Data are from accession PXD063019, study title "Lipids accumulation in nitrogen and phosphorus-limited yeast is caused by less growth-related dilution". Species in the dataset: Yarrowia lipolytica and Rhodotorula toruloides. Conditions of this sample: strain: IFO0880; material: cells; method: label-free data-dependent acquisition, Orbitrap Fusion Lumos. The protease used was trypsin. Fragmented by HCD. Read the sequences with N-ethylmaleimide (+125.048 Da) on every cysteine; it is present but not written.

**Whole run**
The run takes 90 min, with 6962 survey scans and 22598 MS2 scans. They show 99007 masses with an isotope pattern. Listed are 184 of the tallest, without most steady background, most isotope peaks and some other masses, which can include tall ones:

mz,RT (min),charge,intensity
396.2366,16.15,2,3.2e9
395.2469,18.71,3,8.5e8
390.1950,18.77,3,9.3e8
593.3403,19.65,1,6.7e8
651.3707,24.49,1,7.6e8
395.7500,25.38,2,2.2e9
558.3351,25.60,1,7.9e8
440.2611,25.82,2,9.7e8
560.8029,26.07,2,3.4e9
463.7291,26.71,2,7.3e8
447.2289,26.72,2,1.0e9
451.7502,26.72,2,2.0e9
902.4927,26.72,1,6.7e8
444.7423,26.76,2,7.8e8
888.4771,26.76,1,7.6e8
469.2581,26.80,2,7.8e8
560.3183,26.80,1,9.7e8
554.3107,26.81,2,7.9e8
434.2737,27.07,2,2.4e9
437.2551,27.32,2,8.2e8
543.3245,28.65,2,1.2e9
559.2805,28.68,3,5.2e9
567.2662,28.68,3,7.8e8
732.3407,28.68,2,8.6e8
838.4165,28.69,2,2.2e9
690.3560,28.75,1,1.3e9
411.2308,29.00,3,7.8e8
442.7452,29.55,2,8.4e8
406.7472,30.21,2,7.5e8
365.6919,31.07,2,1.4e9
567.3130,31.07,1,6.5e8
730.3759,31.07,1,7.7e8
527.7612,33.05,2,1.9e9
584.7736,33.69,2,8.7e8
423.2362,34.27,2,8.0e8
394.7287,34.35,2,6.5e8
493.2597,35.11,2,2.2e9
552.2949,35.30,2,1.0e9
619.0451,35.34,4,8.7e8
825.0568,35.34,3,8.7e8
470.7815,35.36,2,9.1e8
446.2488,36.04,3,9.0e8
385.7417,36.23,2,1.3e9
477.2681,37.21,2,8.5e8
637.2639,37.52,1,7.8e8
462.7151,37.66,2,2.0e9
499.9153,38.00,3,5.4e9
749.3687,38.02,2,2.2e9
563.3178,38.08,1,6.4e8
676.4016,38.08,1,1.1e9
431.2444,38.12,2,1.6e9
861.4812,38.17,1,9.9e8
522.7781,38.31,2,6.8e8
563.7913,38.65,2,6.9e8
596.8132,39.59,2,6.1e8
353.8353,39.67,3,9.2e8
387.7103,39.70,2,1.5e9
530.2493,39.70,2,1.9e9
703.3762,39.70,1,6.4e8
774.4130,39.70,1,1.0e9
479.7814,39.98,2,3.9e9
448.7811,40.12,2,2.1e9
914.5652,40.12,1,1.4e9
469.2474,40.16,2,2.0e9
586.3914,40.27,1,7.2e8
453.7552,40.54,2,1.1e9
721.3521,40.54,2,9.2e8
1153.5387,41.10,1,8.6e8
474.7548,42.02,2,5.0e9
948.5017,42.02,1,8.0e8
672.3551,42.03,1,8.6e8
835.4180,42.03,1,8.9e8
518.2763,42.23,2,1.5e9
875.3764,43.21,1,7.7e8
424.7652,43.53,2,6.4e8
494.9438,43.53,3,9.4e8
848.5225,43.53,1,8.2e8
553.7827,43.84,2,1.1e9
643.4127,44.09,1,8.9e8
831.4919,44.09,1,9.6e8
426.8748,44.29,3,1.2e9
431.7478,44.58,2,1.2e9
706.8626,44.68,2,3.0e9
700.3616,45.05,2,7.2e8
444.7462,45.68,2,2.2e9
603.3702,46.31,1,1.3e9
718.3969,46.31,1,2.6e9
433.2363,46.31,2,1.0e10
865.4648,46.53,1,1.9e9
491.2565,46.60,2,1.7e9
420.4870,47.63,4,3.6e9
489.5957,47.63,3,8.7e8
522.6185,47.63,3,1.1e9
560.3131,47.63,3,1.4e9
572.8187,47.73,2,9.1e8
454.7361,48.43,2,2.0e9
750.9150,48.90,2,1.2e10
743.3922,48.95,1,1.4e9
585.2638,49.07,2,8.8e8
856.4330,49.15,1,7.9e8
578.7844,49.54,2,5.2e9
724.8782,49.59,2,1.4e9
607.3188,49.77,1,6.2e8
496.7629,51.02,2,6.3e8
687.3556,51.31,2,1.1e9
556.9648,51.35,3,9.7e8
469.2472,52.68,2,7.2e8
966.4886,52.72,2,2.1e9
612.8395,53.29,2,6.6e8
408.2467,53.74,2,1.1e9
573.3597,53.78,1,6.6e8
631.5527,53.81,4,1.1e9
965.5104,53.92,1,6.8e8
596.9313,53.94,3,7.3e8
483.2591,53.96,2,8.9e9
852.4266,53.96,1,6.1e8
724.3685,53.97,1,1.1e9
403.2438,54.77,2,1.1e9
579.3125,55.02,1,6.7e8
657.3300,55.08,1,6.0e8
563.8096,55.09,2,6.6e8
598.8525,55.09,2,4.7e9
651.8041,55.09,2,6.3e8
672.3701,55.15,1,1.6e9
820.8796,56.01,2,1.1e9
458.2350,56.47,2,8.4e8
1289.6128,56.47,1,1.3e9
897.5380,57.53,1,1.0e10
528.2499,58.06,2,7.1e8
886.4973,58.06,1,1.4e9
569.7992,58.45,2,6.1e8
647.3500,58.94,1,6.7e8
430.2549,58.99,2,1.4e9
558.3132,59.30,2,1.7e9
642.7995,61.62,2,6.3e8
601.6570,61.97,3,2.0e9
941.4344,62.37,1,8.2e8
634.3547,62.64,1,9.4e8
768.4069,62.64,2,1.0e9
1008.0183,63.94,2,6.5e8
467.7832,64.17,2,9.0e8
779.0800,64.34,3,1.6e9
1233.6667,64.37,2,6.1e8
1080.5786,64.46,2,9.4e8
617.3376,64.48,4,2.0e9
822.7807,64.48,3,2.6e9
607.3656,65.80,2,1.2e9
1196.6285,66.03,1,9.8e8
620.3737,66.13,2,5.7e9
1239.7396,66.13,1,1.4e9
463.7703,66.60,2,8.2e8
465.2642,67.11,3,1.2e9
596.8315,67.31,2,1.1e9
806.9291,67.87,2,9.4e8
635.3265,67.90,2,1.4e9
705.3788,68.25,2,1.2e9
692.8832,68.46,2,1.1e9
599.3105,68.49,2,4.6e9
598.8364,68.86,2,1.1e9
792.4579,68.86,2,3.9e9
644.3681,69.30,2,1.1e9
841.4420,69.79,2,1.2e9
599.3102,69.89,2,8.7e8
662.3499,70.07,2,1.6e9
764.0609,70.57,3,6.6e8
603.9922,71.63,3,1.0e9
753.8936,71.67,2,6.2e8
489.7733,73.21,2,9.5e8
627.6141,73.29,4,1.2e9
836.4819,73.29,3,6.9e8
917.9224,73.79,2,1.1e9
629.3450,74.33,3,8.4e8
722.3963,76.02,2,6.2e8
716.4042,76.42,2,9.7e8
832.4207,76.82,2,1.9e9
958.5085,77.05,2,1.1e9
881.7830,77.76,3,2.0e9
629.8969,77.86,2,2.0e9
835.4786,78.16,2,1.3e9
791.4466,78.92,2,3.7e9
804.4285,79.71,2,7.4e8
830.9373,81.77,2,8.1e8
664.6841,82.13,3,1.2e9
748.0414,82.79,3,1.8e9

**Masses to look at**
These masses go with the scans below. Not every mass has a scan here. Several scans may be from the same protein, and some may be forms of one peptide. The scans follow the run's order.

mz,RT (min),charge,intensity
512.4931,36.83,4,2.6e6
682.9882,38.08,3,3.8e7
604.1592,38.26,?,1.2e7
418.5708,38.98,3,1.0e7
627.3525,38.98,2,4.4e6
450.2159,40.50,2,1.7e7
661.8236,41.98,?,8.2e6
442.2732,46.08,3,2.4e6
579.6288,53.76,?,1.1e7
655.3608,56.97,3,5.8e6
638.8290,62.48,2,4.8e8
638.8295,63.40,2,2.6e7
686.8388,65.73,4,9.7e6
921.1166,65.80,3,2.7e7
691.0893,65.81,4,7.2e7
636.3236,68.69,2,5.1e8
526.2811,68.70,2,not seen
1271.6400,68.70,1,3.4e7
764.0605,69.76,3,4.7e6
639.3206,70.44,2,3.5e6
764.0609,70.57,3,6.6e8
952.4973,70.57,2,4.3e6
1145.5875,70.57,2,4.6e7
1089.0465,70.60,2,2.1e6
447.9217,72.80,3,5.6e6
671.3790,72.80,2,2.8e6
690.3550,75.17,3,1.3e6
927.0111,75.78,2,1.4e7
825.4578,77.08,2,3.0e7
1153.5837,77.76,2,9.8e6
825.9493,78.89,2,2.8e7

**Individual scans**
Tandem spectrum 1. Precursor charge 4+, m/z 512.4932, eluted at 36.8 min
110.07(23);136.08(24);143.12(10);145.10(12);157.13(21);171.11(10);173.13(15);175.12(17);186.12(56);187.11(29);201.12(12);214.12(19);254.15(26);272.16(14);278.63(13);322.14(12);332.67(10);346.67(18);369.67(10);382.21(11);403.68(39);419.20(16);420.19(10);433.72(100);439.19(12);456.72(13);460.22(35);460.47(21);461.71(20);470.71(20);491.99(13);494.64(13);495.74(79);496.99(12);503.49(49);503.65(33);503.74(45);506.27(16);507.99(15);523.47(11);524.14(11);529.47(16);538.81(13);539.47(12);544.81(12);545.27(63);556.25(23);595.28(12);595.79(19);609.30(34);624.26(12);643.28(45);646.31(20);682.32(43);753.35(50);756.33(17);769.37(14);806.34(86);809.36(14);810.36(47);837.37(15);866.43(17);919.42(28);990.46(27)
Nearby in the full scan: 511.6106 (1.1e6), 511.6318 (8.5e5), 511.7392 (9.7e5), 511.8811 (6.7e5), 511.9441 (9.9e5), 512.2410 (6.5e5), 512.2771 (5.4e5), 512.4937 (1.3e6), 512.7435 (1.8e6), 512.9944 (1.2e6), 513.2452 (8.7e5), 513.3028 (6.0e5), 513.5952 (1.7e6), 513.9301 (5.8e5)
Assignment: TAHELGM[Oxidation]TTVAIYSHEDR (secure, 99%)
Ion assignments:
110.07 → imm. H
136.08 → imm. Y
143.12 → internal-LG-CO
145.10 → a2
171.11 → internal-LG
173.13 → internal-TV-CO
175.12 → y1
201.12 → internal-TV
254.15 → internal-TVA-H2O
272.16 → internal-TVA
278.63 → y4++
322.14 → y5++
369.67 → b7-H2O++
403.68 → y6++
419.20 → internal-LGM[Oxidation]T
420.19 → b8-H2O++
439.19 → b4
460.22 → y7++
470.71 → b9-H2O++
495.74 → y8++
507.99 → prec-H2O++++
545.27 → y9++
556.25 → y4
595.79 → y10++
609.30 → b6
643.28 → y5
646.31 → y11++
756.33 → b7
806.34 → y6
919.42 → y7
990.46 → y8

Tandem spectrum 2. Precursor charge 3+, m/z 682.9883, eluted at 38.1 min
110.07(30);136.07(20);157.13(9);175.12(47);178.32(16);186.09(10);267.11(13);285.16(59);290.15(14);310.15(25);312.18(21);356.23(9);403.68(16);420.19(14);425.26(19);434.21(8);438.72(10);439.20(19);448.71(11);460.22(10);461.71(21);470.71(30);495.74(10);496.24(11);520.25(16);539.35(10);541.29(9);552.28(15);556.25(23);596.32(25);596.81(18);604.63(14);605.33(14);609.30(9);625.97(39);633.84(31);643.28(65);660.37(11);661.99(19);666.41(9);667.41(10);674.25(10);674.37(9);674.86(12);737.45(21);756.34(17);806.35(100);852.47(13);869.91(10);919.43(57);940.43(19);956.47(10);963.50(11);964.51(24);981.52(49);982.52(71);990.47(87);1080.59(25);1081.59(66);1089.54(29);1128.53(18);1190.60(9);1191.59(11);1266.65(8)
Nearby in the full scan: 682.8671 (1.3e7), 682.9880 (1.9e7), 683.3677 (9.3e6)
The same neutral mass as scan 1, in a different charge state. Shared peaks include scan 1's y4, y5, y6, y6++, y7, y7++, y8 and y8++.
Assignment: TAHELGM[Oxidation]TTVAIYSHEDR (secure, 99%)
Ion assignments:
110.07 → imm. H
136.07 → imm. Y
175.12 → y1
267.11 → internal-HE
290.15 → y2
310.15 → b3
403.68 → y6++
420.19 → b8-H2O++
439.20 → b4
460.22 → y7++
470.71 → b9-H2O++
495.74 → y8++
496.24 → y8++ M+1
520.25 → b10-H2O++
552.28 → b5
556.25 → y4
609.30 → b6
643.28 → y5
756.34 → b7
806.35 → y6
919.43 → y7
940.43 → b9-H2O
990.47 → y8
1089.54 → y9
1128.53 → b11
1190.60 → y10
1191.59 → y10 M+1

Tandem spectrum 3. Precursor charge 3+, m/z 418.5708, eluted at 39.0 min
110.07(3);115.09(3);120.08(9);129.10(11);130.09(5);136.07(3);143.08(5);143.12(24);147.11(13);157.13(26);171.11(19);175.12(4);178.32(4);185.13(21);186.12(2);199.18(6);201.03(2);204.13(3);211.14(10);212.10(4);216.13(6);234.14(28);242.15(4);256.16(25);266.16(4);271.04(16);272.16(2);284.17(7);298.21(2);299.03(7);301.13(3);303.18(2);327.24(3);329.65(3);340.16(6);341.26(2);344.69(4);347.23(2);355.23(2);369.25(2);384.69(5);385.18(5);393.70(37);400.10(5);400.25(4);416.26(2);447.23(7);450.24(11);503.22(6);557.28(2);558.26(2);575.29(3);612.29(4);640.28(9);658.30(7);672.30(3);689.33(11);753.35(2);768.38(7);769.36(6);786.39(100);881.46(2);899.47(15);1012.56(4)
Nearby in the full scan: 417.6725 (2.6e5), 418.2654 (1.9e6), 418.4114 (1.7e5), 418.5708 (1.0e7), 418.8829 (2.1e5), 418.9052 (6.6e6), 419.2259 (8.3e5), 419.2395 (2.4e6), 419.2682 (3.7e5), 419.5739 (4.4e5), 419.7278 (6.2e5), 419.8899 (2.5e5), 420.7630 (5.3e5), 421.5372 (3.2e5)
Assignment: VAALLPNQYHK (secure, 99%)
Ion assignments:
110.07 → imm. H
115.09 → internal-AA-CO
129.10 → y1-H2O
130.09 → y1-NH3
136.07 → imm. Y
143.08 → internal-AA
143.12 → a2
147.11 → y1
157.13 → internal-AL-CO
171.11 → b2
185.13 → internal-AL
211.14 → internal-LP
212.10 → internal-PN
242.15 → b3
256.16 → internal-AAL
266.16 → y2-H2O
284.17 → y2
298.21 → internal-ALL
301.13 → internal-YH
327.24 → a4
340.16 → internal-PNQ
355.23 → b4
369.25 → internal-AALL
385.18 → y6-NH3++
393.70 → y6++
447.23 → y3
450.24 → y7++
503.22 → internal-PNQY
557.28 → y4-H2O
558.26 → y4-NH3
575.29 → y4
640.28 → internal-PNQYH
672.30 → y5-NH3
689.33 → y5
769.36 → y6-NH3
786.39 → y6
899.47 → y7
1012.56 → y8

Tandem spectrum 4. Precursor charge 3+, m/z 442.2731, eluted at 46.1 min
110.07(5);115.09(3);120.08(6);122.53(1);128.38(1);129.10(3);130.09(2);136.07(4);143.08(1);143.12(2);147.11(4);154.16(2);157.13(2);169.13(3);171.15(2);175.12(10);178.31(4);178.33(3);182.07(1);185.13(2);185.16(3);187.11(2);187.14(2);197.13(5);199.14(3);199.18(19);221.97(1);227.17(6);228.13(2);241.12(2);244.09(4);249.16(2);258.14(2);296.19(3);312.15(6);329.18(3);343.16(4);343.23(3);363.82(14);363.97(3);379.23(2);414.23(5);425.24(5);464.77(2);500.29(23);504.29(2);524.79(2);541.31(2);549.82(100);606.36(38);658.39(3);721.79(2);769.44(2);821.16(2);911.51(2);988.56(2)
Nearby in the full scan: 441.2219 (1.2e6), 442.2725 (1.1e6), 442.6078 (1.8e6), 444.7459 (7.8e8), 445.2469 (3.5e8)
Assignment: ILVANRGEIAIR (probable, 95%)
Ion assignments:
157.13 → internal-IA-CO
175.12 → y1
185.13 → internal-IA
199.18 → a2
227.17 → b2
464.77 → y8++
500.29 → y9++
541.31 → y10-NH3++
549.82 → y10++
606.36 → y11++
658.39 → y6
911.51 → y8-NH3

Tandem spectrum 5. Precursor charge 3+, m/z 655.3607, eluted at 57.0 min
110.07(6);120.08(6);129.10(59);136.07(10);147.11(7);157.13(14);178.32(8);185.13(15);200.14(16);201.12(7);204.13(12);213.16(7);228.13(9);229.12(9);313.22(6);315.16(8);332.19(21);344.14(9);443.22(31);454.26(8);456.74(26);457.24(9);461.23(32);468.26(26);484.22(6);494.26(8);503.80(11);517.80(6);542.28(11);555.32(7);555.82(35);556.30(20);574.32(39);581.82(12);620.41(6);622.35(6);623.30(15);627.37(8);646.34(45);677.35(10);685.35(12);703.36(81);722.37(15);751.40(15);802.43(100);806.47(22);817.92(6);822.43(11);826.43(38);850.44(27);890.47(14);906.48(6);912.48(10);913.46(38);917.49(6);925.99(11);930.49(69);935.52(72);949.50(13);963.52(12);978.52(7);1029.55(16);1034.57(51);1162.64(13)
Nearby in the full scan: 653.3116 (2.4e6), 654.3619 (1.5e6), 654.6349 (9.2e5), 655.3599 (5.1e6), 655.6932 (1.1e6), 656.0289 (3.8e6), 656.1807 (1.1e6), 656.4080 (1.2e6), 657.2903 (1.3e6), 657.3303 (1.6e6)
Assignment: LAKPPIGEEVQVEIEQGK (secure, 99%)
Ion assignments:
129.10 → y1-H2O
147.11 → y1
157.13 → a2
185.13 → b2
200.14 → internal-AK
201.12 → internal-EV-CO
204.13 → y2
228.13 → internal-VQ
229.12 → internal-EV
313.22 → b3
315.16 → y3-NH3
332.19 → y3
456.74 → y8-H2O++
457.24 → y8-NH3++
461.23 → y4
468.26 → b9++
494.26 → internal-PPIGE
517.80 → b10++
574.32 → y5
581.82 → b11++
620.41 → b6
622.35 → b12-H2O++
623.30 → internal-PPIGEE
685.35 → y6-H2O
703.36 → y6
802.43 → y7
806.47 → b8
817.92 → y15-NH3++
826.43 → y15++
890.47 → y16++
912.48 → y8-H2O
913.46 → y8-NH3
917.49 → y17-NH3++
925.99 → y17++
930.49 → y8
935.52 → b9
1029.55 → y9
1162.64 → b11

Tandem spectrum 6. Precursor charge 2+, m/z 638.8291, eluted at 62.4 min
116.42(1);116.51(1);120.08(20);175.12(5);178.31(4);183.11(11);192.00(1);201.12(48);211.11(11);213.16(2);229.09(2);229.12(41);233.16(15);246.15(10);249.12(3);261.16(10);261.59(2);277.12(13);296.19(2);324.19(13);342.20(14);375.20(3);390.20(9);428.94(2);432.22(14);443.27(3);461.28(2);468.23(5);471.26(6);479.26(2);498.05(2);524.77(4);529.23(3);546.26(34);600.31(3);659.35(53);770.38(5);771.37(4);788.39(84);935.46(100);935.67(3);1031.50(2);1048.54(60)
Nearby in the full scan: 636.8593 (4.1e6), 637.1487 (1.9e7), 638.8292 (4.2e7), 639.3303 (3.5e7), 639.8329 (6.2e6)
Assignment: EVLFELNGEAR (secure, 99%)
Ion assignments:
120.08 → imm. F
175.12 → y1
201.12 → a2
211.11 → b2-H2O
213.16 → internal-VL
229.12 → b2
233.16 → internal-LF-CO
246.15 → y2
249.12 → internal-FE-CO
261.16 → internal-LF
277.12 → internal-FE
324.19 → b3-H2O
342.20 → b3
375.20 → y3
390.20 → internal-LFE
432.22 → y4
468.23 → y8++
471.26 → b4-H2O
524.77 → y9++
529.23 → y5-NH3
546.26 → y5
600.31 → b5-H2O
659.35 → y6
770.38 → y7-H2O
771.37 → y7-NH3
788.39 → y7
935.46 → y8
1031.50 → b9
1048.54 → y9

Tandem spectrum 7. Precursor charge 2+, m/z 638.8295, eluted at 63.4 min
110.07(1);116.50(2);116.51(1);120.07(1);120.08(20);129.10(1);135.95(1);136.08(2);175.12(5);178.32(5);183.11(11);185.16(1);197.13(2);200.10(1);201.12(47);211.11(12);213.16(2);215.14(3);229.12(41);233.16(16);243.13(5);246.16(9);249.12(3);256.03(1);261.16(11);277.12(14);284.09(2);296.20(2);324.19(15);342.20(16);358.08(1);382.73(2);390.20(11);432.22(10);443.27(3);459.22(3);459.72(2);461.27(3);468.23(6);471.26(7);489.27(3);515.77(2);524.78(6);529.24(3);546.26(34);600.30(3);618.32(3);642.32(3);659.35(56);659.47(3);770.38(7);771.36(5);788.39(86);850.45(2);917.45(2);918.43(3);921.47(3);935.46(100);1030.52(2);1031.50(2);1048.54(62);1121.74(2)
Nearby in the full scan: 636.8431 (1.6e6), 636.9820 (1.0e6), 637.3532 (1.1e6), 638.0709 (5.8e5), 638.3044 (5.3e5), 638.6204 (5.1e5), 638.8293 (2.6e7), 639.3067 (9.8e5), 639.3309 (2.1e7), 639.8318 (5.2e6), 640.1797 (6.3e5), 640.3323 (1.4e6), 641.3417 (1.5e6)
The same precursor as scan 6. The peaks in common include that scan's y4, y5, y6, y7, y8, y8++, y9 and y9++.
Assignment: EVLFELNGEAR (secure, 99%)
Ion assignments:
120.08 → imm. F
175.12 → y1
185.16 → internal-VL-CO
201.12 → a2
211.11 → b2-H2O
213.16 → internal-VL
215.14 → internal-EL-CO
229.12 → b2
233.16 → internal-LF-CO
243.13 → internal-EL
246.16 → y2
249.12 → internal-FE-CO
261.16 → internal-LF
277.12 → internal-FE
324.19 → b3-H2O
342.20 → b3
390.20 → internal-LFE
432.22 → y4
459.22 → y8-H2O++
459.72 → y8-NH3++
461.27 → a4
468.23 → y8++
471.26 → b4-H2O
489.27 → b4
515.77 → y9-H2O++
524.78 → y9++
529.24 → y5-NH3
546.26 → y5
600.30 → b5-H2O
618.32 → b5
642.32 → y6-NH3
659.35 → y6
770.38 → y7-H2O
771.36 → y7-NH3
788.39 → y7
917.45 → y8-H2O
918.43 → y8-NH3
935.46 → y8
1031.50 → b9
1048.54 → y9

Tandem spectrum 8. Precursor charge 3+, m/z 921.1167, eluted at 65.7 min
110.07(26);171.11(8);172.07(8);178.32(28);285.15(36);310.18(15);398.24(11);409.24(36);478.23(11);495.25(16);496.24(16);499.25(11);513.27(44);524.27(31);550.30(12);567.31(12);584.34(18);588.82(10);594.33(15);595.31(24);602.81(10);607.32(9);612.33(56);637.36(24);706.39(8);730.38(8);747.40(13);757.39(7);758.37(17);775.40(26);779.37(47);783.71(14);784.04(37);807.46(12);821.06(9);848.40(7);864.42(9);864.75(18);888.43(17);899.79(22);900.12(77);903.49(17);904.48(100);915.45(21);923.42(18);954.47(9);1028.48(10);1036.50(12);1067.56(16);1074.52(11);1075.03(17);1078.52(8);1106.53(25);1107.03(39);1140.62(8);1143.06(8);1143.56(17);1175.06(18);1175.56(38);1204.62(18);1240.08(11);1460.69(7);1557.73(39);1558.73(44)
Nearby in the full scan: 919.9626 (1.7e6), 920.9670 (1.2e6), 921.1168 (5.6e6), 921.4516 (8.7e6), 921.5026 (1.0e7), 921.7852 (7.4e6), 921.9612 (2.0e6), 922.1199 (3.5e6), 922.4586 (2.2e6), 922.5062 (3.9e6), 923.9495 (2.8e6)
Assignment: VALEHGVTM[Oxidation]IHPGYGFLSENAEFAR (probable, 90%)
Ion assignments:
110.07 → imm. H
171.11 → b2
550.30 → b5
602.81 → b11++
607.32 → b6
706.39 → b7
779.37 → y14++
864.42 → y23+++
899.79 → prec-CH4SO+++
915.45 → prec-NH3+++
923.42 → y8
954.47 → b9
1028.48 → y18++
1036.50 → y9
1067.56 → b10
1074.52 → y20-CH4SO++
1106.53 → y20++
1107.03 → y20++ M+1
1140.62 → b11-CH4SO
1143.06 → y21-CH4SO++
1143.56 → y21-CH4SO++ M+1
1175.06 → y21++
1175.56 → y21++ M+1
1204.62 → b11
1460.69 → y13
1557.73 → y14
1558.73 → y14 M+1

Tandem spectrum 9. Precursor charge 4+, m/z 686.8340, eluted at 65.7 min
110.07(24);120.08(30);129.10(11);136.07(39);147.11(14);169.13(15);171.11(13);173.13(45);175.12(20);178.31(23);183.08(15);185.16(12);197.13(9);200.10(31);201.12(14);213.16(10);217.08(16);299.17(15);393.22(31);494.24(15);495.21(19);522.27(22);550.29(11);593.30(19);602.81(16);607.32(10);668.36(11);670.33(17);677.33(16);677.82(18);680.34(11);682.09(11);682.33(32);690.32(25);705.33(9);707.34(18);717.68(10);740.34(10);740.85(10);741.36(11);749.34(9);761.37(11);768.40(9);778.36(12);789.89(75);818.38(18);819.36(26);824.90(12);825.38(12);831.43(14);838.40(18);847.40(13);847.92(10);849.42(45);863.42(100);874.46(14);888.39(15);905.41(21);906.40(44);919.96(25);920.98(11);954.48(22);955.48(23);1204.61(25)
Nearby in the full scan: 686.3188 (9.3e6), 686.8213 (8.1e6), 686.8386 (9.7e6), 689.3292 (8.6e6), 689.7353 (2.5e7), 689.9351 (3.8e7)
Relative to scan 8, the neutral mass is about 17.02 Da lighter. The peaks in common include that scan's b2, b5, b6, b9, b11 and b11++. Shifted by that mass: that scan's y8 to 906.40.
Assignment: VALEHGVTM[Oxidation]IHPGYGFLSEN[Ammonia-loss]AEFAR (uncertain, 60%); else VALEHGVTMIH[Oxidation]PGYGFLSEN[Ammonia-loss]AEFAR (outside chance, 5%); else another sequence or form (outside chance, 35%)
These differ only in where the modification sits.
Ion assignments, assuming the first:
110.07 → imm. H
120.08 → imm. F
136.07 → imm. Y
171.11 → b2
173.13 → internal-VT-CO
175.12 → y1
201.12 → internal-VT
217.08 → internal-SE
393.22 → y3
522.27 → y4
550.29 → b5
593.30 → y5
602.81 → b11++
607.32 → b6
682.33 → prec-H2O++++
690.32 → y6
761.37 → b14++
789.89 → b15++
819.36 → y7
863.42 → b16++
888.39 → y8-H2O
906.40 → y8
919.96 → b17++
954.48 → b9
955.48 → b9 M+1
1204.61 → b11

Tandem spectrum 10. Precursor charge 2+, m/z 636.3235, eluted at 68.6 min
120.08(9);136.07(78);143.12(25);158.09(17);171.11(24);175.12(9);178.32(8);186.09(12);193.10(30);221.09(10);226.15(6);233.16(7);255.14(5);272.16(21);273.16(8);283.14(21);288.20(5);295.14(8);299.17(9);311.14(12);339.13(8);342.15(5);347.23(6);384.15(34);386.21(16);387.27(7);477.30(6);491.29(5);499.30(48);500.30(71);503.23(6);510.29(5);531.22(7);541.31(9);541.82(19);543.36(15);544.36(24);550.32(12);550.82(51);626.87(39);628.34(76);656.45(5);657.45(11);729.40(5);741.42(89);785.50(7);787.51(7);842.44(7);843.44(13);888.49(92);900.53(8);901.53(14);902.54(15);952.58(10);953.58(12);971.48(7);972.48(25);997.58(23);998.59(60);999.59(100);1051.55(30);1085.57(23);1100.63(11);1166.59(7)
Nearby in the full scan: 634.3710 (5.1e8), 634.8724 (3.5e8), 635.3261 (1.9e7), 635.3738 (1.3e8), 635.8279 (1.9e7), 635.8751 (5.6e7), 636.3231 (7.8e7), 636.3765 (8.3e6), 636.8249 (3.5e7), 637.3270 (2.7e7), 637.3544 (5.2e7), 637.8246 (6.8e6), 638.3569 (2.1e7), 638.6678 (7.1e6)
Assignment: GYYFIEINPR (secure, 99%)
Ion assignments:
120.08 → imm. F
136.07 → imm. Y
158.09 → y1-NH3
175.12 → y1
193.10 → a2
221.09 → b2
255.14 → y2-NH3
384.15 → b3
386.21 → y3
499.30 → y4
503.23 → a4
531.22 → b4
628.34 → y5
741.42 → y6
888.49 → y7
1051.55 → y8

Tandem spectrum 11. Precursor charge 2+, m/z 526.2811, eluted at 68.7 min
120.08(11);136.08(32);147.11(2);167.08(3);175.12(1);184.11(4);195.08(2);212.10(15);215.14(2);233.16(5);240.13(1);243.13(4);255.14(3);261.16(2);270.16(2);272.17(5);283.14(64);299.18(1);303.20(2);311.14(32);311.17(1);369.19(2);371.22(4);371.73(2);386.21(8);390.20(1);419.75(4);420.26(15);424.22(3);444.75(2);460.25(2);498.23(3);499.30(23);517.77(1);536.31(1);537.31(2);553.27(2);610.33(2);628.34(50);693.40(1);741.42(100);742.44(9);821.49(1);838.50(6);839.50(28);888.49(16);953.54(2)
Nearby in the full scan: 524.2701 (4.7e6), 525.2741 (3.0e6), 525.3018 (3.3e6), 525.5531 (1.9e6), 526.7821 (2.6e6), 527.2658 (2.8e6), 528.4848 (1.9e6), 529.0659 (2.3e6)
Compared with scan 10, the neutral mass is about 220.08 Da lighter. Shared peaks include scan 10's y1, y3, y4, y5, y6 and y7. Shifted by that mass: that scan's b4 to 311.14 (b2 here).
Assignment: YFIEINPR (probable, 85%); else YFLELNPR (outside chance, 10%)
Leucine and isoleucine cannot be told apart here.
Ion assignments, assuming the first:
120.08 → imm. F
136.08 → imm. Y
175.12 → y1
184.11 → internal-NP-CO
212.10 → internal-NP
215.14 → internal-IE-CO
233.16 → internal-FI-CO
243.13 → internal-IE
255.14 → y2-NH3
261.16 → internal-FI
272.17 → y2
283.14 → a2
311.14 → b2
369.19 → y3-NH3
371.22 → y6++
386.21 → y3
390.20 → internal-FIE
424.22 → b3
444.75 → y7++
499.30 → y4
517.77 → prec-NH3++
553.27 → b4
610.33 → y5-H2O
628.34 → y5
741.42 → y6
888.49 → y7

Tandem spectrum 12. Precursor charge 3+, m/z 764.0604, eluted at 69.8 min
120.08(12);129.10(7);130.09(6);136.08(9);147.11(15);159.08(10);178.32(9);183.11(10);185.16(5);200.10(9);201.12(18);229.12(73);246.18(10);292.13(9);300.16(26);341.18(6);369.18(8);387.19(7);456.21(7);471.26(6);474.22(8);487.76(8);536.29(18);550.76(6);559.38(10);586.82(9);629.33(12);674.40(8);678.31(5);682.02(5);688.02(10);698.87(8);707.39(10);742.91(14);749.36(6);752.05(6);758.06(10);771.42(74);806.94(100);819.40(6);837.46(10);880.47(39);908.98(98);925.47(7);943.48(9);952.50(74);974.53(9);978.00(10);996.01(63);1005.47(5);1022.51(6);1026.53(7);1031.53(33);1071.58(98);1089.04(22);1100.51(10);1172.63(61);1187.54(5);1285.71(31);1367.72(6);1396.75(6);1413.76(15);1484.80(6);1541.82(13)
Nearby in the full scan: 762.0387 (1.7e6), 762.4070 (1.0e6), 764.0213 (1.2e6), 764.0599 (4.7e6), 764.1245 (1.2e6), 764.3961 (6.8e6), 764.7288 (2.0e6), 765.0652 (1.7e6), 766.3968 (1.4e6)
Assignment: LDASSGFAGAQITPHYDSLLVK (secure, 99%)
Ion assignments:
120.08 → imm. F
129.10 → y1-H2O
130.09 → y1-NH3
136.08 → imm. Y
147.11 → y1
159.08 → internal-AS
200.10 → internal-AQ
201.12 → a2
229.12 → b2
246.18 → y2
292.13 → internal-SGF
300.16 → b3
369.18 → b4-H2O
387.19 → b4
456.21 → b5-H2O
474.22 → b5
487.76 → y8++
536.29 → y9++
559.38 → y5
586.82 → y10++
674.40 → y6
678.31 → b7
688.02 → y20+++
698.87 → y12-NH3++
707.39 → y12++
742.91 → y13++
758.06 → prec-H2O+++
771.42 → y14++
806.94 → y15++
837.46 → y7
880.47 → y16++
908.98 → y17++
952.50 → y18++
974.53 → y8
996.01 → y19++
1005.47 → b11
1031.53 → y20++
1071.58 → y9
1089.04 → y21++
1172.63 → y10
1285.71 → y11
1396.75 → y12-NH3
1413.76 → y12
1484.80 → y13
1541.82 → y14

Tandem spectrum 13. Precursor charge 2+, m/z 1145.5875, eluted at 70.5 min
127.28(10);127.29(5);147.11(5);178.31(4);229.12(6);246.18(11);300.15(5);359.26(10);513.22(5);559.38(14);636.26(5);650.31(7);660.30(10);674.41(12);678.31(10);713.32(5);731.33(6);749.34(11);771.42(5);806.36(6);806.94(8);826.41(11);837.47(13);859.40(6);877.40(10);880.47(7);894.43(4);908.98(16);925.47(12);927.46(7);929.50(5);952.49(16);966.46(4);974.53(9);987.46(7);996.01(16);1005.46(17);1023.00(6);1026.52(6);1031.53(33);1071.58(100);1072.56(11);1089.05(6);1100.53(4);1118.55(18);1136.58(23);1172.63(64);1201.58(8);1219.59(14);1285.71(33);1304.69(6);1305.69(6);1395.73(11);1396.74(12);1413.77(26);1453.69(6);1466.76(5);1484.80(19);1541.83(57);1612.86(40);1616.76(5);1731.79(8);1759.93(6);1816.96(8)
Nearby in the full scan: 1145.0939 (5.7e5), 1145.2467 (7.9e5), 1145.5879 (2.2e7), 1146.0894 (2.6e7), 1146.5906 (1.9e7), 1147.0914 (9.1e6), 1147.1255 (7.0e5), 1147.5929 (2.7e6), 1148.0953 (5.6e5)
Same neutral mass as scan 12, in a different charge state. Shared peaks include that scan's y14++, y15++, y16++, y17++, y18++, y19++, y20++ and y21++.
Assignment: LDASSGFAGAQITPHYDSLLVK (secure, 99%)
Ion assignments:
147.11 → y1
229.12 → b2
246.18 → y2
300.15 → b3
359.26 → y3
559.38 → y5
650.31 → a7
660.30 → b7-H2O
674.41 → y6
678.31 → b7
713.32 → internal-PHYDSL
731.33 → b8-H2O
749.34 → b8
771.42 → y14++
806.36 → b9
806.94 → y15++
837.47 → y7
877.40 → b10
880.47 → y16++
908.98 → y17++
952.49 → y18++
966.46 → b19++
974.53 → y8
987.46 → b11-H2O
996.01 → y19++
1005.46 → b11
1023.00 → b20++
1031.53 → y20++
1071.58 → y9
1089.05 → y21++
1100.53 → b12-H2O
1118.55 → b12
1136.58 → prec-H2O++
1172.63 → y10
1201.58 → b13-H2O
1219.59 → b13
1285.71 → y11
1396.74 → y12-NH3
1413.77 → y12
1453.69 → b15
1484.80 → y13
1541.83 → y14
1612.86 → y15
1616.76 → b16
1731.79 → b17
1759.93 → y16
1816.96 → y17

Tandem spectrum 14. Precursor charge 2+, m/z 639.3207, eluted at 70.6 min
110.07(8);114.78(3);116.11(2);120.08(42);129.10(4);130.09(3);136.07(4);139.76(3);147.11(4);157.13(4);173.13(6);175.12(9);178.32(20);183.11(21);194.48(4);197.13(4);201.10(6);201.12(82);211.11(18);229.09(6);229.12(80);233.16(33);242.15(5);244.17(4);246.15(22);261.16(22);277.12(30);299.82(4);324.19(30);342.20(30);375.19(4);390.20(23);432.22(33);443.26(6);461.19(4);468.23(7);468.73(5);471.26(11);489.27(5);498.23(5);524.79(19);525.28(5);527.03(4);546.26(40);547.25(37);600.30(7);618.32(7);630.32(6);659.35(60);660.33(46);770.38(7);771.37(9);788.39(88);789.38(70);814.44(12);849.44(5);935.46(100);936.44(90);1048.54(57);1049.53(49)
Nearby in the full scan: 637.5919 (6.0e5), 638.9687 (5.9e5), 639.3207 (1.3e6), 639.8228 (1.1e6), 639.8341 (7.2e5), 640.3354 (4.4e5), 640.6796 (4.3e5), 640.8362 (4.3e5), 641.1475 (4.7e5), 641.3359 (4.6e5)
Relative to scan 7, the neutral mass is about 0.98 Da heavier. Recurring here: scan 7's b2, b3, b4, b5, y1, y2 and y4. Moved by the same mass, divided by the ion's charge: scan 7's y5 to 547.25, y6 to 660.33, y7 to 789.38, y8 to 936.44, y8++ to 468.73.
Assignment: EVLFELN[Deamidated]GEAR (secure, 98%)
Ion assignments:
120.08 → imm. F
175.12 → y1
201.12 → a2
211.11 → b2-H2O
229.12 → b2
233.16 → internal-LF-CO
246.15 → y2
261.16 → internal-LF
277.12 → internal-FE
324.19 → b3-H2O
342.20 → b3
390.20 → internal-LFE
432.22 → y4
468.73 → y8++
471.26 → b4-H2O
489.27 → b4
547.25 → y5
600.30 → b5-H2O
618.32 → b5
630.32 → prec-H2O++
660.33 → y6
771.37 → y7-H2O
789.38 → y7
936.44 → y8
1049.53 → y9

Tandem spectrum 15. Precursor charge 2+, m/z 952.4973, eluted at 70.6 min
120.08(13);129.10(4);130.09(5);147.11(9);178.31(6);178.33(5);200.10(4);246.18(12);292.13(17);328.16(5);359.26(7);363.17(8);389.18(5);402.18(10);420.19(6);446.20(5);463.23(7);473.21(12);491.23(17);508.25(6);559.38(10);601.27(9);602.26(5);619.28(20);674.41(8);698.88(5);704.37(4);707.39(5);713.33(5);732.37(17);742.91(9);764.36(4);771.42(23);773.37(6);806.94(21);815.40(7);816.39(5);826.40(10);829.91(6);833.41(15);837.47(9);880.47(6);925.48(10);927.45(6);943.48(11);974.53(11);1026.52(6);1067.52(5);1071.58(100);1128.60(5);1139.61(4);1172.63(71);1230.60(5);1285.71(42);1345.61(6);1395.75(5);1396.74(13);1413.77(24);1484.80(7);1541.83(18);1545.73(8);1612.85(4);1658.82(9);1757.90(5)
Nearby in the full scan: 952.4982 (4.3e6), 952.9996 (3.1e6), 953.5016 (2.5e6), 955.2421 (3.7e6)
Relative to scan 12, this peptide measures about 386.18 Da lighter. The peaks in common include scan 12's y12, y12++, y13, y13++, y14, y14++, y15++ and y16++. Moved by the same mass: that scan's b7 to 292.13 (b3 here), b11 to 619.28 (b7 here).
Assignment: SGFAGAQITPHYDSLLVK (secure, 99%)
Ion assignments:
120.08 → imm. F
129.10 → y1-H2O
130.09 → y1-NH3
147.11 → y1
200.10 → internal-AQ
246.18 → y2
292.13 → b3
328.16 → internal-AGAQ
359.26 → y3
363.17 → b4
402.18 → b5-H2O
420.19 → b5
463.23 → a6
473.21 → b6-H2O
491.23 → b6
559.38 → y5
601.27 → b7-H2O
602.26 → b7-NH3
619.28 → b7
674.41 → y6
698.88 → y12-NH3++
704.37 → a8
707.39 → y12++
713.33 → internal-PHYDSL
732.37 → b8
742.91 → y13++
764.36 → b15-H2O++
771.42 → y14++
773.37 → b15++
806.94 → y15++
815.40 → b9-H2O
816.39 → b9-NH3
829.91 → b16++
833.41 → b9
837.47 → y7
880.47 → y16++
943.48 → prec-H2O++
974.53 → y8
1067.52 → b11
1071.58 → y9
1172.63 → y10
1230.60 → b12
1285.71 → y11
1345.61 → b13
1395.75 → y12-H2O
1396.74 → y12-NH3
1413.77 → y12
1484.80 → y13
1541.83 → y14
1545.73 → b15
1612.85 → y15
1658.82 → b16
1757.90 → b17

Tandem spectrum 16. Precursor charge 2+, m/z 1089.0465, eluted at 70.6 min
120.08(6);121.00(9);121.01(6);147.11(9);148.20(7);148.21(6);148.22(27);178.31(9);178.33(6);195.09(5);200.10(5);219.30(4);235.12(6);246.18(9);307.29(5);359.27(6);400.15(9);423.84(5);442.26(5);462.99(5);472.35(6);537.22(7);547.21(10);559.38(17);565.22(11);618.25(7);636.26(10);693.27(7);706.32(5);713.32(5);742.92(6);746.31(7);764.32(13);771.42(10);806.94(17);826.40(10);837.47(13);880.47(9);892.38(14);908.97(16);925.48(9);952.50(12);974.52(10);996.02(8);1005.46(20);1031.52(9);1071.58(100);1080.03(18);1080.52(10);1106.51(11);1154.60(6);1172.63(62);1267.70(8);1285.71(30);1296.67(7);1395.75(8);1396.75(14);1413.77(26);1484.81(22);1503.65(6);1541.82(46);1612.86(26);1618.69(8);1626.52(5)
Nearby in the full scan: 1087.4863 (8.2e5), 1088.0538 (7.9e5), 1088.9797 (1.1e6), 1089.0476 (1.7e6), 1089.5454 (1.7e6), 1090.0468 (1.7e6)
Relative to scan 12, the neutral mass is about 113.08 Da lighter. The peaks in common include scan 12's y14, y14++, y15++, y16++, y17++, y18++, y19++ and y20++. Shifted by that mass: scan 12's b7 to 565.22 (b6 here), b11 to 892.38 (b10 here).
Assignment: DASSGFAGAQITPHYDSLLVK (secure, 99%)
Ion assignments:
120.08 → imm. F
147.11 → y1
200.10 → internal-AQ
235.12 → internal-PH
246.18 → y2
359.27 → y3
400.15 → b5-H2O
472.35 → y4
547.21 → b6-H2O
559.38 → y5
565.22 → b6
618.25 → b7-H2O
636.26 → b7
693.27 → b8
713.32 → internal-PHYDSL
746.31 → b9-H2O
764.32 → b9
771.42 → y14++
806.94 → y15++
837.47 → y7
880.47 → y16++
892.38 → b10
908.97 → y17++
952.50 → y18++
974.52 → y8
996.02 → y19++
1005.46 → b11
1031.52 → y20++
1071.58 → y9
1080.03 → prec-H2O++
1080.52 → prec-NH3++
1106.51 → b12
1172.63 → y10
1267.70 → y11-H2O
1285.71 → y11
1395.75 → y12-H2O
1396.75 → y12-NH3
1413.77 → y12
1484.81 → y13
1541.82 → y14
1612.86 → y15
1618.69 → b16

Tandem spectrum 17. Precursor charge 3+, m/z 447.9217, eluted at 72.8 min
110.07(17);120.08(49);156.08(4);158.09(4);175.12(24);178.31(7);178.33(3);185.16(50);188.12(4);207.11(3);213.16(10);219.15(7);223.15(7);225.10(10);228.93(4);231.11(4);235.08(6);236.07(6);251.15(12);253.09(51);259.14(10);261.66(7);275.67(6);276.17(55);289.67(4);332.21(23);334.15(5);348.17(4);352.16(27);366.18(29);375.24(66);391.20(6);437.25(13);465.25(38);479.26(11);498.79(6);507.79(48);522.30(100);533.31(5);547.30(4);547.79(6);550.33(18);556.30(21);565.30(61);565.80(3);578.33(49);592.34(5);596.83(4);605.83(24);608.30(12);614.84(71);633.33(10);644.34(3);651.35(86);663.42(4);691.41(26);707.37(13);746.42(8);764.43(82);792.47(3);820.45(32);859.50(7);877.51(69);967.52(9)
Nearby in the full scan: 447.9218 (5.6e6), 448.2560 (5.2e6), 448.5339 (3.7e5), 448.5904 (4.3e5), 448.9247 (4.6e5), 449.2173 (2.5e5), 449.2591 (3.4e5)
Assignment: LVDHLLEFVTR (secure, 99%)
Ion assignments:
110.07 → imm. H
120.08 → imm. F
158.09 → y1-NH3
175.12 → y1
185.16 → a2
188.12 → y3++
213.16 → b2
223.15 → internal-HL-CO
225.10 → internal-DH-CO
251.15 → internal-HL
253.09 → internal-DH
259.14 → y2-NH3
261.66 → y4++
276.17 → y2
289.67 → b5++
352.16 → internal-VDH
366.18 → internal-DHL
375.24 → y3
437.25 → a4
465.25 → b4
479.26 → internal-DHLL
498.79 → y8-H2O++
507.79 → y8++
522.30 → y4
550.33 → a5
556.30 → y9-H2O++
565.30 → y9++
578.33 → b5
605.83 → y10-H2O++
614.84 → y10++
633.33 → y5-H2O
651.35 → y5
663.42 → a6
691.41 → b6
746.42 → y6-H2O
764.43 → y6
820.45 → b7
859.50 → y7-H2O
877.51 → y7
967.52 → b8

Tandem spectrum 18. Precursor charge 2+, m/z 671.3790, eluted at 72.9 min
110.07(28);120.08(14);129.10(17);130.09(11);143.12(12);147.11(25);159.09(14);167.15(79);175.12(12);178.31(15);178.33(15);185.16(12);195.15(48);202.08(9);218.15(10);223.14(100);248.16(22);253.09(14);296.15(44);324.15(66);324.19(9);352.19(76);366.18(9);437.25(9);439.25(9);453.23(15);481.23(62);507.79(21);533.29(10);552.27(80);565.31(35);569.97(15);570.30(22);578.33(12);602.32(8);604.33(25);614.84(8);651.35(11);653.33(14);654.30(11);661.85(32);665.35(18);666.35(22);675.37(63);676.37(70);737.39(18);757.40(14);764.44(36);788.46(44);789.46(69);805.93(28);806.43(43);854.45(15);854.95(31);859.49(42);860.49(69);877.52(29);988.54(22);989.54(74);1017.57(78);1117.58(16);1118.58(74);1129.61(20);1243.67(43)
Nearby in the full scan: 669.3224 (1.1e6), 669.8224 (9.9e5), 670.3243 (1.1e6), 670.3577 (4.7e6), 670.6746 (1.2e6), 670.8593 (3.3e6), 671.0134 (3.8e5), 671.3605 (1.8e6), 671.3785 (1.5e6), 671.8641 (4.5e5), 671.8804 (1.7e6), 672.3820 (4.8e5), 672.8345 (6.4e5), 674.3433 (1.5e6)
Same neutral mass as scan 17, at another charge and at about the same time. The peaks in common include that scan's b5, y1, y5, y6, y7, y8++, y9++ and y10++.
Assignment: LVDHLLEFVTR (secure, 99%)
Ion assignments:
110.07 → imm. H
120.08 → imm. F
175.12 → y1
185.16 → a2
195.15 → b2-H2O
507.79 → y8++
565.31 → y9++
578.33 → b5
614.84 → y10++
651.35 → y5
764.44 → y6
859.49 → y7-H2O
860.49 → y7-NH3
877.52 → y7
1129.61 → y9

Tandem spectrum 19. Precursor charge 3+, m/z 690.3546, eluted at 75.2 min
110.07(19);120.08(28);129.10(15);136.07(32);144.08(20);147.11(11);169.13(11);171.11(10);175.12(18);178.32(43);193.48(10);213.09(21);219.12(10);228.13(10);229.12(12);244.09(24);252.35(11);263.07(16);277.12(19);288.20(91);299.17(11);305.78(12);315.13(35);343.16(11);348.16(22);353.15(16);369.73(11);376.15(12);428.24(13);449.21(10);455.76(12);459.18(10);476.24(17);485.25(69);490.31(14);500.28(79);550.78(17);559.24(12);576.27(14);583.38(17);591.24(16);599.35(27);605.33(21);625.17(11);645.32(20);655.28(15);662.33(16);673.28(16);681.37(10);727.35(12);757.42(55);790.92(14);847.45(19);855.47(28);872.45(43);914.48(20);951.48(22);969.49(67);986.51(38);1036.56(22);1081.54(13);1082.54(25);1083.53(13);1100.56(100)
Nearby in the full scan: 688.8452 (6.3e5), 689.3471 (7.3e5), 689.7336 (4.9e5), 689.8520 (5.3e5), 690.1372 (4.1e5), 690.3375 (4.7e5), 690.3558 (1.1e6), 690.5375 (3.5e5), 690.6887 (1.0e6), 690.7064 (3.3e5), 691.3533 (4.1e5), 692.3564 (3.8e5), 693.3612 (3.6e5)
Assignment: M[Oxidation]DLLRPLMNPDGTVPDLR (secure, 99%)
Ion assignments:
175.12 → y1
213.09 → internal-PD
229.12 → internal-DL
263.07 → b2
288.20 → y2
348.16 → a3
376.15 → b3
428.24 → b7++
476.24 → y9-H2O++
485.25 → y9++
500.28 → y4
550.78 → b9++
599.35 → y5
727.35 → b13-NH3++
757.42 → y7
790.92 → y14++
847.45 → y15++
855.47 → b7
872.45 → y8
951.48 → y9-H2O
969.49 → y9
986.51 → b8
1036.56 → b9-CH4SO
1082.54 → b9-H2O
1083.53 → y10
1100.56 → b9

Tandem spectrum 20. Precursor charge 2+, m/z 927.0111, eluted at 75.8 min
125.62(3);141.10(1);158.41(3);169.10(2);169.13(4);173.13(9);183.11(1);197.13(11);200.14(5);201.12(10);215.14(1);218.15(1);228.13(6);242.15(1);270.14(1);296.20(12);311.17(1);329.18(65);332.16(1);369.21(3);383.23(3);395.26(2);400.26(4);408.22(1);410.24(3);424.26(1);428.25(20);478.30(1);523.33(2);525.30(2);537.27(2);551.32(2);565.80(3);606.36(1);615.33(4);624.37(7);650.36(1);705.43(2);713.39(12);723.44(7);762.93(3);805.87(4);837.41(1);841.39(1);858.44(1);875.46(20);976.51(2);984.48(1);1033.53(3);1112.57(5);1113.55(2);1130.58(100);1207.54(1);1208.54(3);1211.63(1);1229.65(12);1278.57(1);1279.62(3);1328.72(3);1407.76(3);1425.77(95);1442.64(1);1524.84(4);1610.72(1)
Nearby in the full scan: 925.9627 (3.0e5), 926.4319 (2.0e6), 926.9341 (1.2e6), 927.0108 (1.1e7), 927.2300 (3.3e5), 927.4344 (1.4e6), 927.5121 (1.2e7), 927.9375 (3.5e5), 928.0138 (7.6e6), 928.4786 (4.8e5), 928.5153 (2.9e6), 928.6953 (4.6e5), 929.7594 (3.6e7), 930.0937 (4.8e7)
Assignment: SIQVPVVPGTPGAIENFK (secure, 99%)
Ion assignments:
169.13 → internal-VP-CO
173.13 → a2
183.11 → b2-H2O
197.13 → internal-VP
200.14 → internal-QV-CO
201.12 → b2
228.13 → internal-QV
242.15 → internal-IQ
296.20 → internal-VPV
311.17 → b3-H2O
329.18 → b3
395.26 → internal-VPVV
400.26 → a4
408.22 → y3
410.24 → b4-H2O
424.26 → internal-QVPV
428.25 → b4
525.30 → b5
537.27 → y4
551.32 → internal-PVVPGT
565.80 → y11++
606.36 → b6-H2O
615.33 → y12++
624.37 → b6
650.36 → y5
705.43 → b7-H2O
713.39 → y14++
723.44 → b7
762.93 → y15++
858.44 → y8-NH3
875.46 → y8
976.51 → y9
1033.53 → y10
1112.57 → y11-H2O
1113.55 → y11-NH3
1130.58 → y11
1229.65 → y12
1328.72 → y13
1407.76 → y14-H2O
1425.77 → y14
1524.84 → y15

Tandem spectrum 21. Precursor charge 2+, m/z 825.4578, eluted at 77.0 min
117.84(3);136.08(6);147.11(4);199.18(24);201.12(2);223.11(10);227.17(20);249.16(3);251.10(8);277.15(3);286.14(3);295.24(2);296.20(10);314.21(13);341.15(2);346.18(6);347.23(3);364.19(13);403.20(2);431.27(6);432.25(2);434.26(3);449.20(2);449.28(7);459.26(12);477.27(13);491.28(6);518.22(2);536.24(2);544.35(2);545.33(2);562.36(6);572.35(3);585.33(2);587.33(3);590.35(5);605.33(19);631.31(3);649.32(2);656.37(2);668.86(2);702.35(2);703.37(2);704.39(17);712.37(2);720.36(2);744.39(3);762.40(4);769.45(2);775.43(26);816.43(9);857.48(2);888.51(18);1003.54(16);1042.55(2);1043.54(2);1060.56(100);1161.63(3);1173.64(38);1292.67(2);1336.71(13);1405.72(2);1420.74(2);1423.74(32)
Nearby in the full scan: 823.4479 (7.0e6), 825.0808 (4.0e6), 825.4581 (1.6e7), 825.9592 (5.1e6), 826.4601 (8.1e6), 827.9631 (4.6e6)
Assignment: LLSYLGDLAVNGSSIK (secure, 99%)
Ion assignments:
136.08 → imm. Y
147.11 → y1
199.18 → a2
201.12 → internal-LS
223.11 → internal-SY-CO
227.17 → b2
249.16 → internal-YL-CO
251.10 → internal-SY
277.15 → internal-YL
286.14 → internal-LGD
296.20 → b3-H2O
314.21 → b3
346.18 → internal-LSY-H2O
347.23 → y3
364.19 → internal-LSY
434.26 → y4
449.20 → internal-YLGD
449.28 → a4
459.26 → b4-H2O
477.27 → b4
491.28 → y5
562.36 → a5
572.35 → b5-H2O
587.33 → y12++
590.35 → b5
605.33 → y6
668.86 → y13++
703.37 → y14-H2O++
704.39 → y7
712.37 → y14++
744.39 → b7-H2O
762.40 → b7
775.43 → y8
857.48 → b8-H2O
888.51 → y9
1003.54 → y10
1042.55 → y11-H2O
1043.54 → y11-NH3
1060.56 → y11
1173.64 → y12
1336.71 → y13
1423.74 → y14

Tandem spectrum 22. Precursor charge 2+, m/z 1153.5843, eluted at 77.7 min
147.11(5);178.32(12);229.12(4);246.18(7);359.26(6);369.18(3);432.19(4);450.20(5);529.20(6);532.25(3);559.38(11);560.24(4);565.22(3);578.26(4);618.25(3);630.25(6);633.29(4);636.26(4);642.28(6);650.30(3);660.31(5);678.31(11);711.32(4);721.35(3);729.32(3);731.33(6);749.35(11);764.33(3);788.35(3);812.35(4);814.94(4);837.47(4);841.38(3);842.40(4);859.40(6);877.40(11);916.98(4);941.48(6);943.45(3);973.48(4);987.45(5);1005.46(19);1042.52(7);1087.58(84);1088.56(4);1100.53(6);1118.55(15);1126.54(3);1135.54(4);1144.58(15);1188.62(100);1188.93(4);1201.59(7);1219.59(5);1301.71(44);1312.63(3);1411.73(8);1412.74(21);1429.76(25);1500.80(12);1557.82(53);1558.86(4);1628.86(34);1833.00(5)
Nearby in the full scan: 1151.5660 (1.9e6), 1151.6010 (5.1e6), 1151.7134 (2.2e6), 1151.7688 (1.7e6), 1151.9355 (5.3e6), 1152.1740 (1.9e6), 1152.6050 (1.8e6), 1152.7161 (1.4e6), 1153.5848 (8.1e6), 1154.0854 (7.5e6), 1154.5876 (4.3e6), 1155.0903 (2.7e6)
Against scan 13, this peptide measures about 15.99 Da heavier. Recurring here: that scan's b11, b12, b13, y1, y2, y3, y5 and y7. Moved by the same mass: that scan's y9 to 1087.58, y10 to 1188.62, y11 to 1301.71, y12 to 1429.76, y13 to 1500.80.
Assignment: LDASSGFAGAQITPH[Oxidation]YDSLLVK (favoured, 65%); else LDASSGFAGAQITP[Oxidation]HYDSLLVK (outside chance, 10%); else another sequence or form (outside chance, 25%)
These differ only in where the modification sits.
Ion assignments, assuming the first:
147.11 → y1
229.12 → b2
246.18 → y2
359.26 → y3
369.18 → b4-H2O
529.20 → internal-PH[Oxidation]YD
559.38 → y5
678.31 → b7
721.35 → a8
729.32 → internal-PH[Oxidation]YDSL
731.33 → b8-H2O
749.35 → b8
788.35 → b9-H2O
814.94 → y15++
837.47 → y7
859.40 → b10-H2O
877.40 → b10
916.98 → y17++
987.45 → b11-H2O
1005.46 → b11
1087.58 → y9
1100.53 → b12-H2O
1118.55 → b12
1144.58 → prec-H2O++
1188.62 → y10
1201.59 → b13-H2O
1219.59 → b13
1301.71 → y11
1412.74 → y12-NH3
1429.76 → y12
1500.80 → y13
1557.82 → y14
1628.86 → y15

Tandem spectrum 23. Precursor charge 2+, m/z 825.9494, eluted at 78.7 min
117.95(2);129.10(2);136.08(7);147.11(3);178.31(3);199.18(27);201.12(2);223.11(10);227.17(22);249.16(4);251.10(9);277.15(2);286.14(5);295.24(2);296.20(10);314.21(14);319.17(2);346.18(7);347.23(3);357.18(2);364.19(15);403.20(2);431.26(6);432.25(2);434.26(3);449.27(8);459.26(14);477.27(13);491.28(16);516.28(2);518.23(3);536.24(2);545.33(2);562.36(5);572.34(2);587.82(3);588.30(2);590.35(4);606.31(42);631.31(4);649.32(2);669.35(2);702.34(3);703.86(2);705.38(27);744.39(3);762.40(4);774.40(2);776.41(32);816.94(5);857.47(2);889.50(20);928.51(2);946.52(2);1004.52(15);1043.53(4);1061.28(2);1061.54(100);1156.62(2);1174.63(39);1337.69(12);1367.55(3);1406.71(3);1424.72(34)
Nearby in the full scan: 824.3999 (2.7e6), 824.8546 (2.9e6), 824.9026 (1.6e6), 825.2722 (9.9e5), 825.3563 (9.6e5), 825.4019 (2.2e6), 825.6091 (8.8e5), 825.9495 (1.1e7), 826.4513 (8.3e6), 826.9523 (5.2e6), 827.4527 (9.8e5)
Compared with scan 21, this peptide measures about 0.98 Da heavier. Recurring here: scan 21's b3, b4, b5, b7, y1, y3, y4 and y5. Moved by the same mass: that scan's y6 to 606.31, y7 to 705.38, y8 to 776.41, y9 to 889.50, y10 to 1004.52.
Assignment: LLSYLGDLAVN[Deamidated]GSSIK (secure, 99%)
Ion assignments:
129.10 → y1-H2O
136.08 → imm. Y
147.11 → y1
199.18 → a2
201.12 → internal-LS
223.11 → internal-SY-CO
227.17 → b2
249.16 → internal-YL-CO
251.10 → internal-SY
277.15 → internal-YL
286.14 → internal-LGD
296.20 → b3-H2O
314.21 → b3
346.18 → internal-LSY-H2O
347.23 → y3
357.18 → internal-GDLA
364.19 → internal-LSY
434.26 → y4
449.27 → a4
459.26 → b4-H2O
477.27 → b4
491.28 → y5
562.36 → a5
572.34 → b5-H2O
587.82 → y12++
588.30 → y6-H2O
590.35 → b5
606.31 → y6
669.35 → y13++
703.86 → y14-H2O++
705.38 → y7
744.39 → b7-H2O
762.40 → b7
776.41 → y8
816.94 → prec-H2O++
889.50 → y9
928.51 → b9-H2O
946.52 → b9
1004.52 → y10
1043.53 → y11-H2O
1061.54 → y11
1156.62 → y12-H2O
1174.63 → y12
1337.69 → y13
1406.71 → y14-H2O
1424.72 → y14

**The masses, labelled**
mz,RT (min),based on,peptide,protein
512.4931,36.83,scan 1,TAHELGM[Oxidation]TTVAIYSHEDR,Pyruvate carboxylase (A0A0K3CJJ9)
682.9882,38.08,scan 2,TAHELGM[Oxidation]TTVAIYSHEDR,Pyruvate carboxylase (A0A0K3CJJ9)
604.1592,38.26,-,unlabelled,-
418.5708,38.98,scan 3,VAALLPNQYHK,EF-hand domain-containing protein (A0A0K3CA19)
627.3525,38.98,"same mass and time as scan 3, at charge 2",VAALLPNQYHK,EF-hand domain-containing protein (A0A0K3CA19)
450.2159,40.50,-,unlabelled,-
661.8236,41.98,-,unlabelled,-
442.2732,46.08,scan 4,ILVANRGEIAIR,Pyruvate carboxylase (A0A0K3CJJ9)
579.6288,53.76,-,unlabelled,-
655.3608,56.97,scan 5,LAKPPIGEEVQVEIEQGK,Pyruvate carboxylase (A0A0K3CJJ9)
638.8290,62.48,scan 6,EVLFELNGEAR,Pyruvate carboxylase (A0A0K3CJJ9)
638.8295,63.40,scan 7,EVLFELNGEAR,Pyruvate carboxylase (A0A0K3CJJ9)
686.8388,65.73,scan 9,VALEHGVTM[Oxidation]IHPGYGFLSEN[Ammonia-loss]AEFAR (uncertain),"Pyruvate carboxylase (A0A0K3CJJ9), if the peptide is right"
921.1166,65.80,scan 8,VALEHGVTM[Oxidation]IHPGYGFLSENAEFAR,Pyruvate carboxylase (A0A0K3CJJ9)
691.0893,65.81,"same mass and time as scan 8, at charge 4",VALEHGVTM[Oxidation]IHPGYGFLSENAEFAR,Pyruvate carboxylase (A0A0K3CJJ9)
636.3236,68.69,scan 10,GYYFIEINPR,Pyruvate carboxylase (A0A0K3CJJ9)
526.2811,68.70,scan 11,YFIEINPR,Pyruvate carboxylase (A0A0K3CJJ9)
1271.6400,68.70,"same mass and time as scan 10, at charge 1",GYYFIEINPR,Pyruvate carboxylase (A0A0K3CJJ9)
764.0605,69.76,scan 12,LDASSGFAGAQITPHYDSLLVK,Pyruvate carboxylase (A0A0K3CJJ9)
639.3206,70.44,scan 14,EVLFELN[Deamidated]GEAR,Pyruvate carboxylase (A0A0K3CJJ9)
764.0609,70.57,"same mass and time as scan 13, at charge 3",LDASSGFAGAQITPHYDSLLVK,Pyruvate carboxylase (A0A0K3CJJ9)
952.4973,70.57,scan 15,SGFAGAQITPHYDSLLVK,Pyruvate carboxylase (A0A0K3CJJ9)
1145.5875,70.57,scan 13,LDASSGFAGAQITPHYDSLLVK,Pyruvate carboxylase (A0A0K3CJJ9)
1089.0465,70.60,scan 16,DASSGFAGAQITPHYDSLLVK,Pyruvate carboxylase (A0A0K3CJJ9)
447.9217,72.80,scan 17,LVDHLLEFVTR,EF-hand domain-containing protein (A0A0K3CA19)
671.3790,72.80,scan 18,LVDHLLEFVTR,EF-hand domain-containing protein (A0A0K3CA19)
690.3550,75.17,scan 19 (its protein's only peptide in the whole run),M[Oxidation]DLLRPLMNPDGTVPDLR,BY PROTMAP: gi|472585985|gb|EMS23527.1| acyl-CoA thioester hydrolase [Rhodosporidium toruloides NP11] gi|647395616|emb|CDR37178.1| RHTO0S02e11628g1_1 [Rhodosporidium toruloides] (A0A0K3CAP5) (rests on one peptide)
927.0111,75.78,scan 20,SIQVPVVPGTPGAIENFK,Pyruvate carboxylase (A0A0K3CJJ9)
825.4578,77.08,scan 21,LLSYLGDLAVNGSSIK,Pyruvate carboxylase (A0A0K3CJJ9)
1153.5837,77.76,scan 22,LDASSGFAGAQITPH[Oxidation]YDSLLVK (uncertain),"Pyruvate carboxylase (A0A0K3CJJ9), if the peptide is right"
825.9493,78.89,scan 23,LLSYLGDLAVN[Deamidated]GSSIK,Pyruvate carboxylase (A0A0K3CJJ9)

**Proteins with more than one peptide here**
- Scans 1, 2, 4, 5, 6, 7, 8, 10, 11, 12, 13, 14, 15, 16, 20, 21 and 23: 12 peptides of Pyruvate carboxylase (FGENESH: predicted gene_9.320, A0A0K3CJJ9). These scans cover residues 41-52, 56-73, 106-130, 162-179, 319-328, 407-428, 500-515, 1049-1066 and 1086-1096 of its 1190 residues. Scans 9 and 22 may belong here too.
- Scans 3, 17 and 18: 2 peptides of EF-hand domain-containing protein (FGENESH: predicted gene_5.5, A0A0K3CA19). These scans cover residues 400-410 and 442-452 of its 756 residues.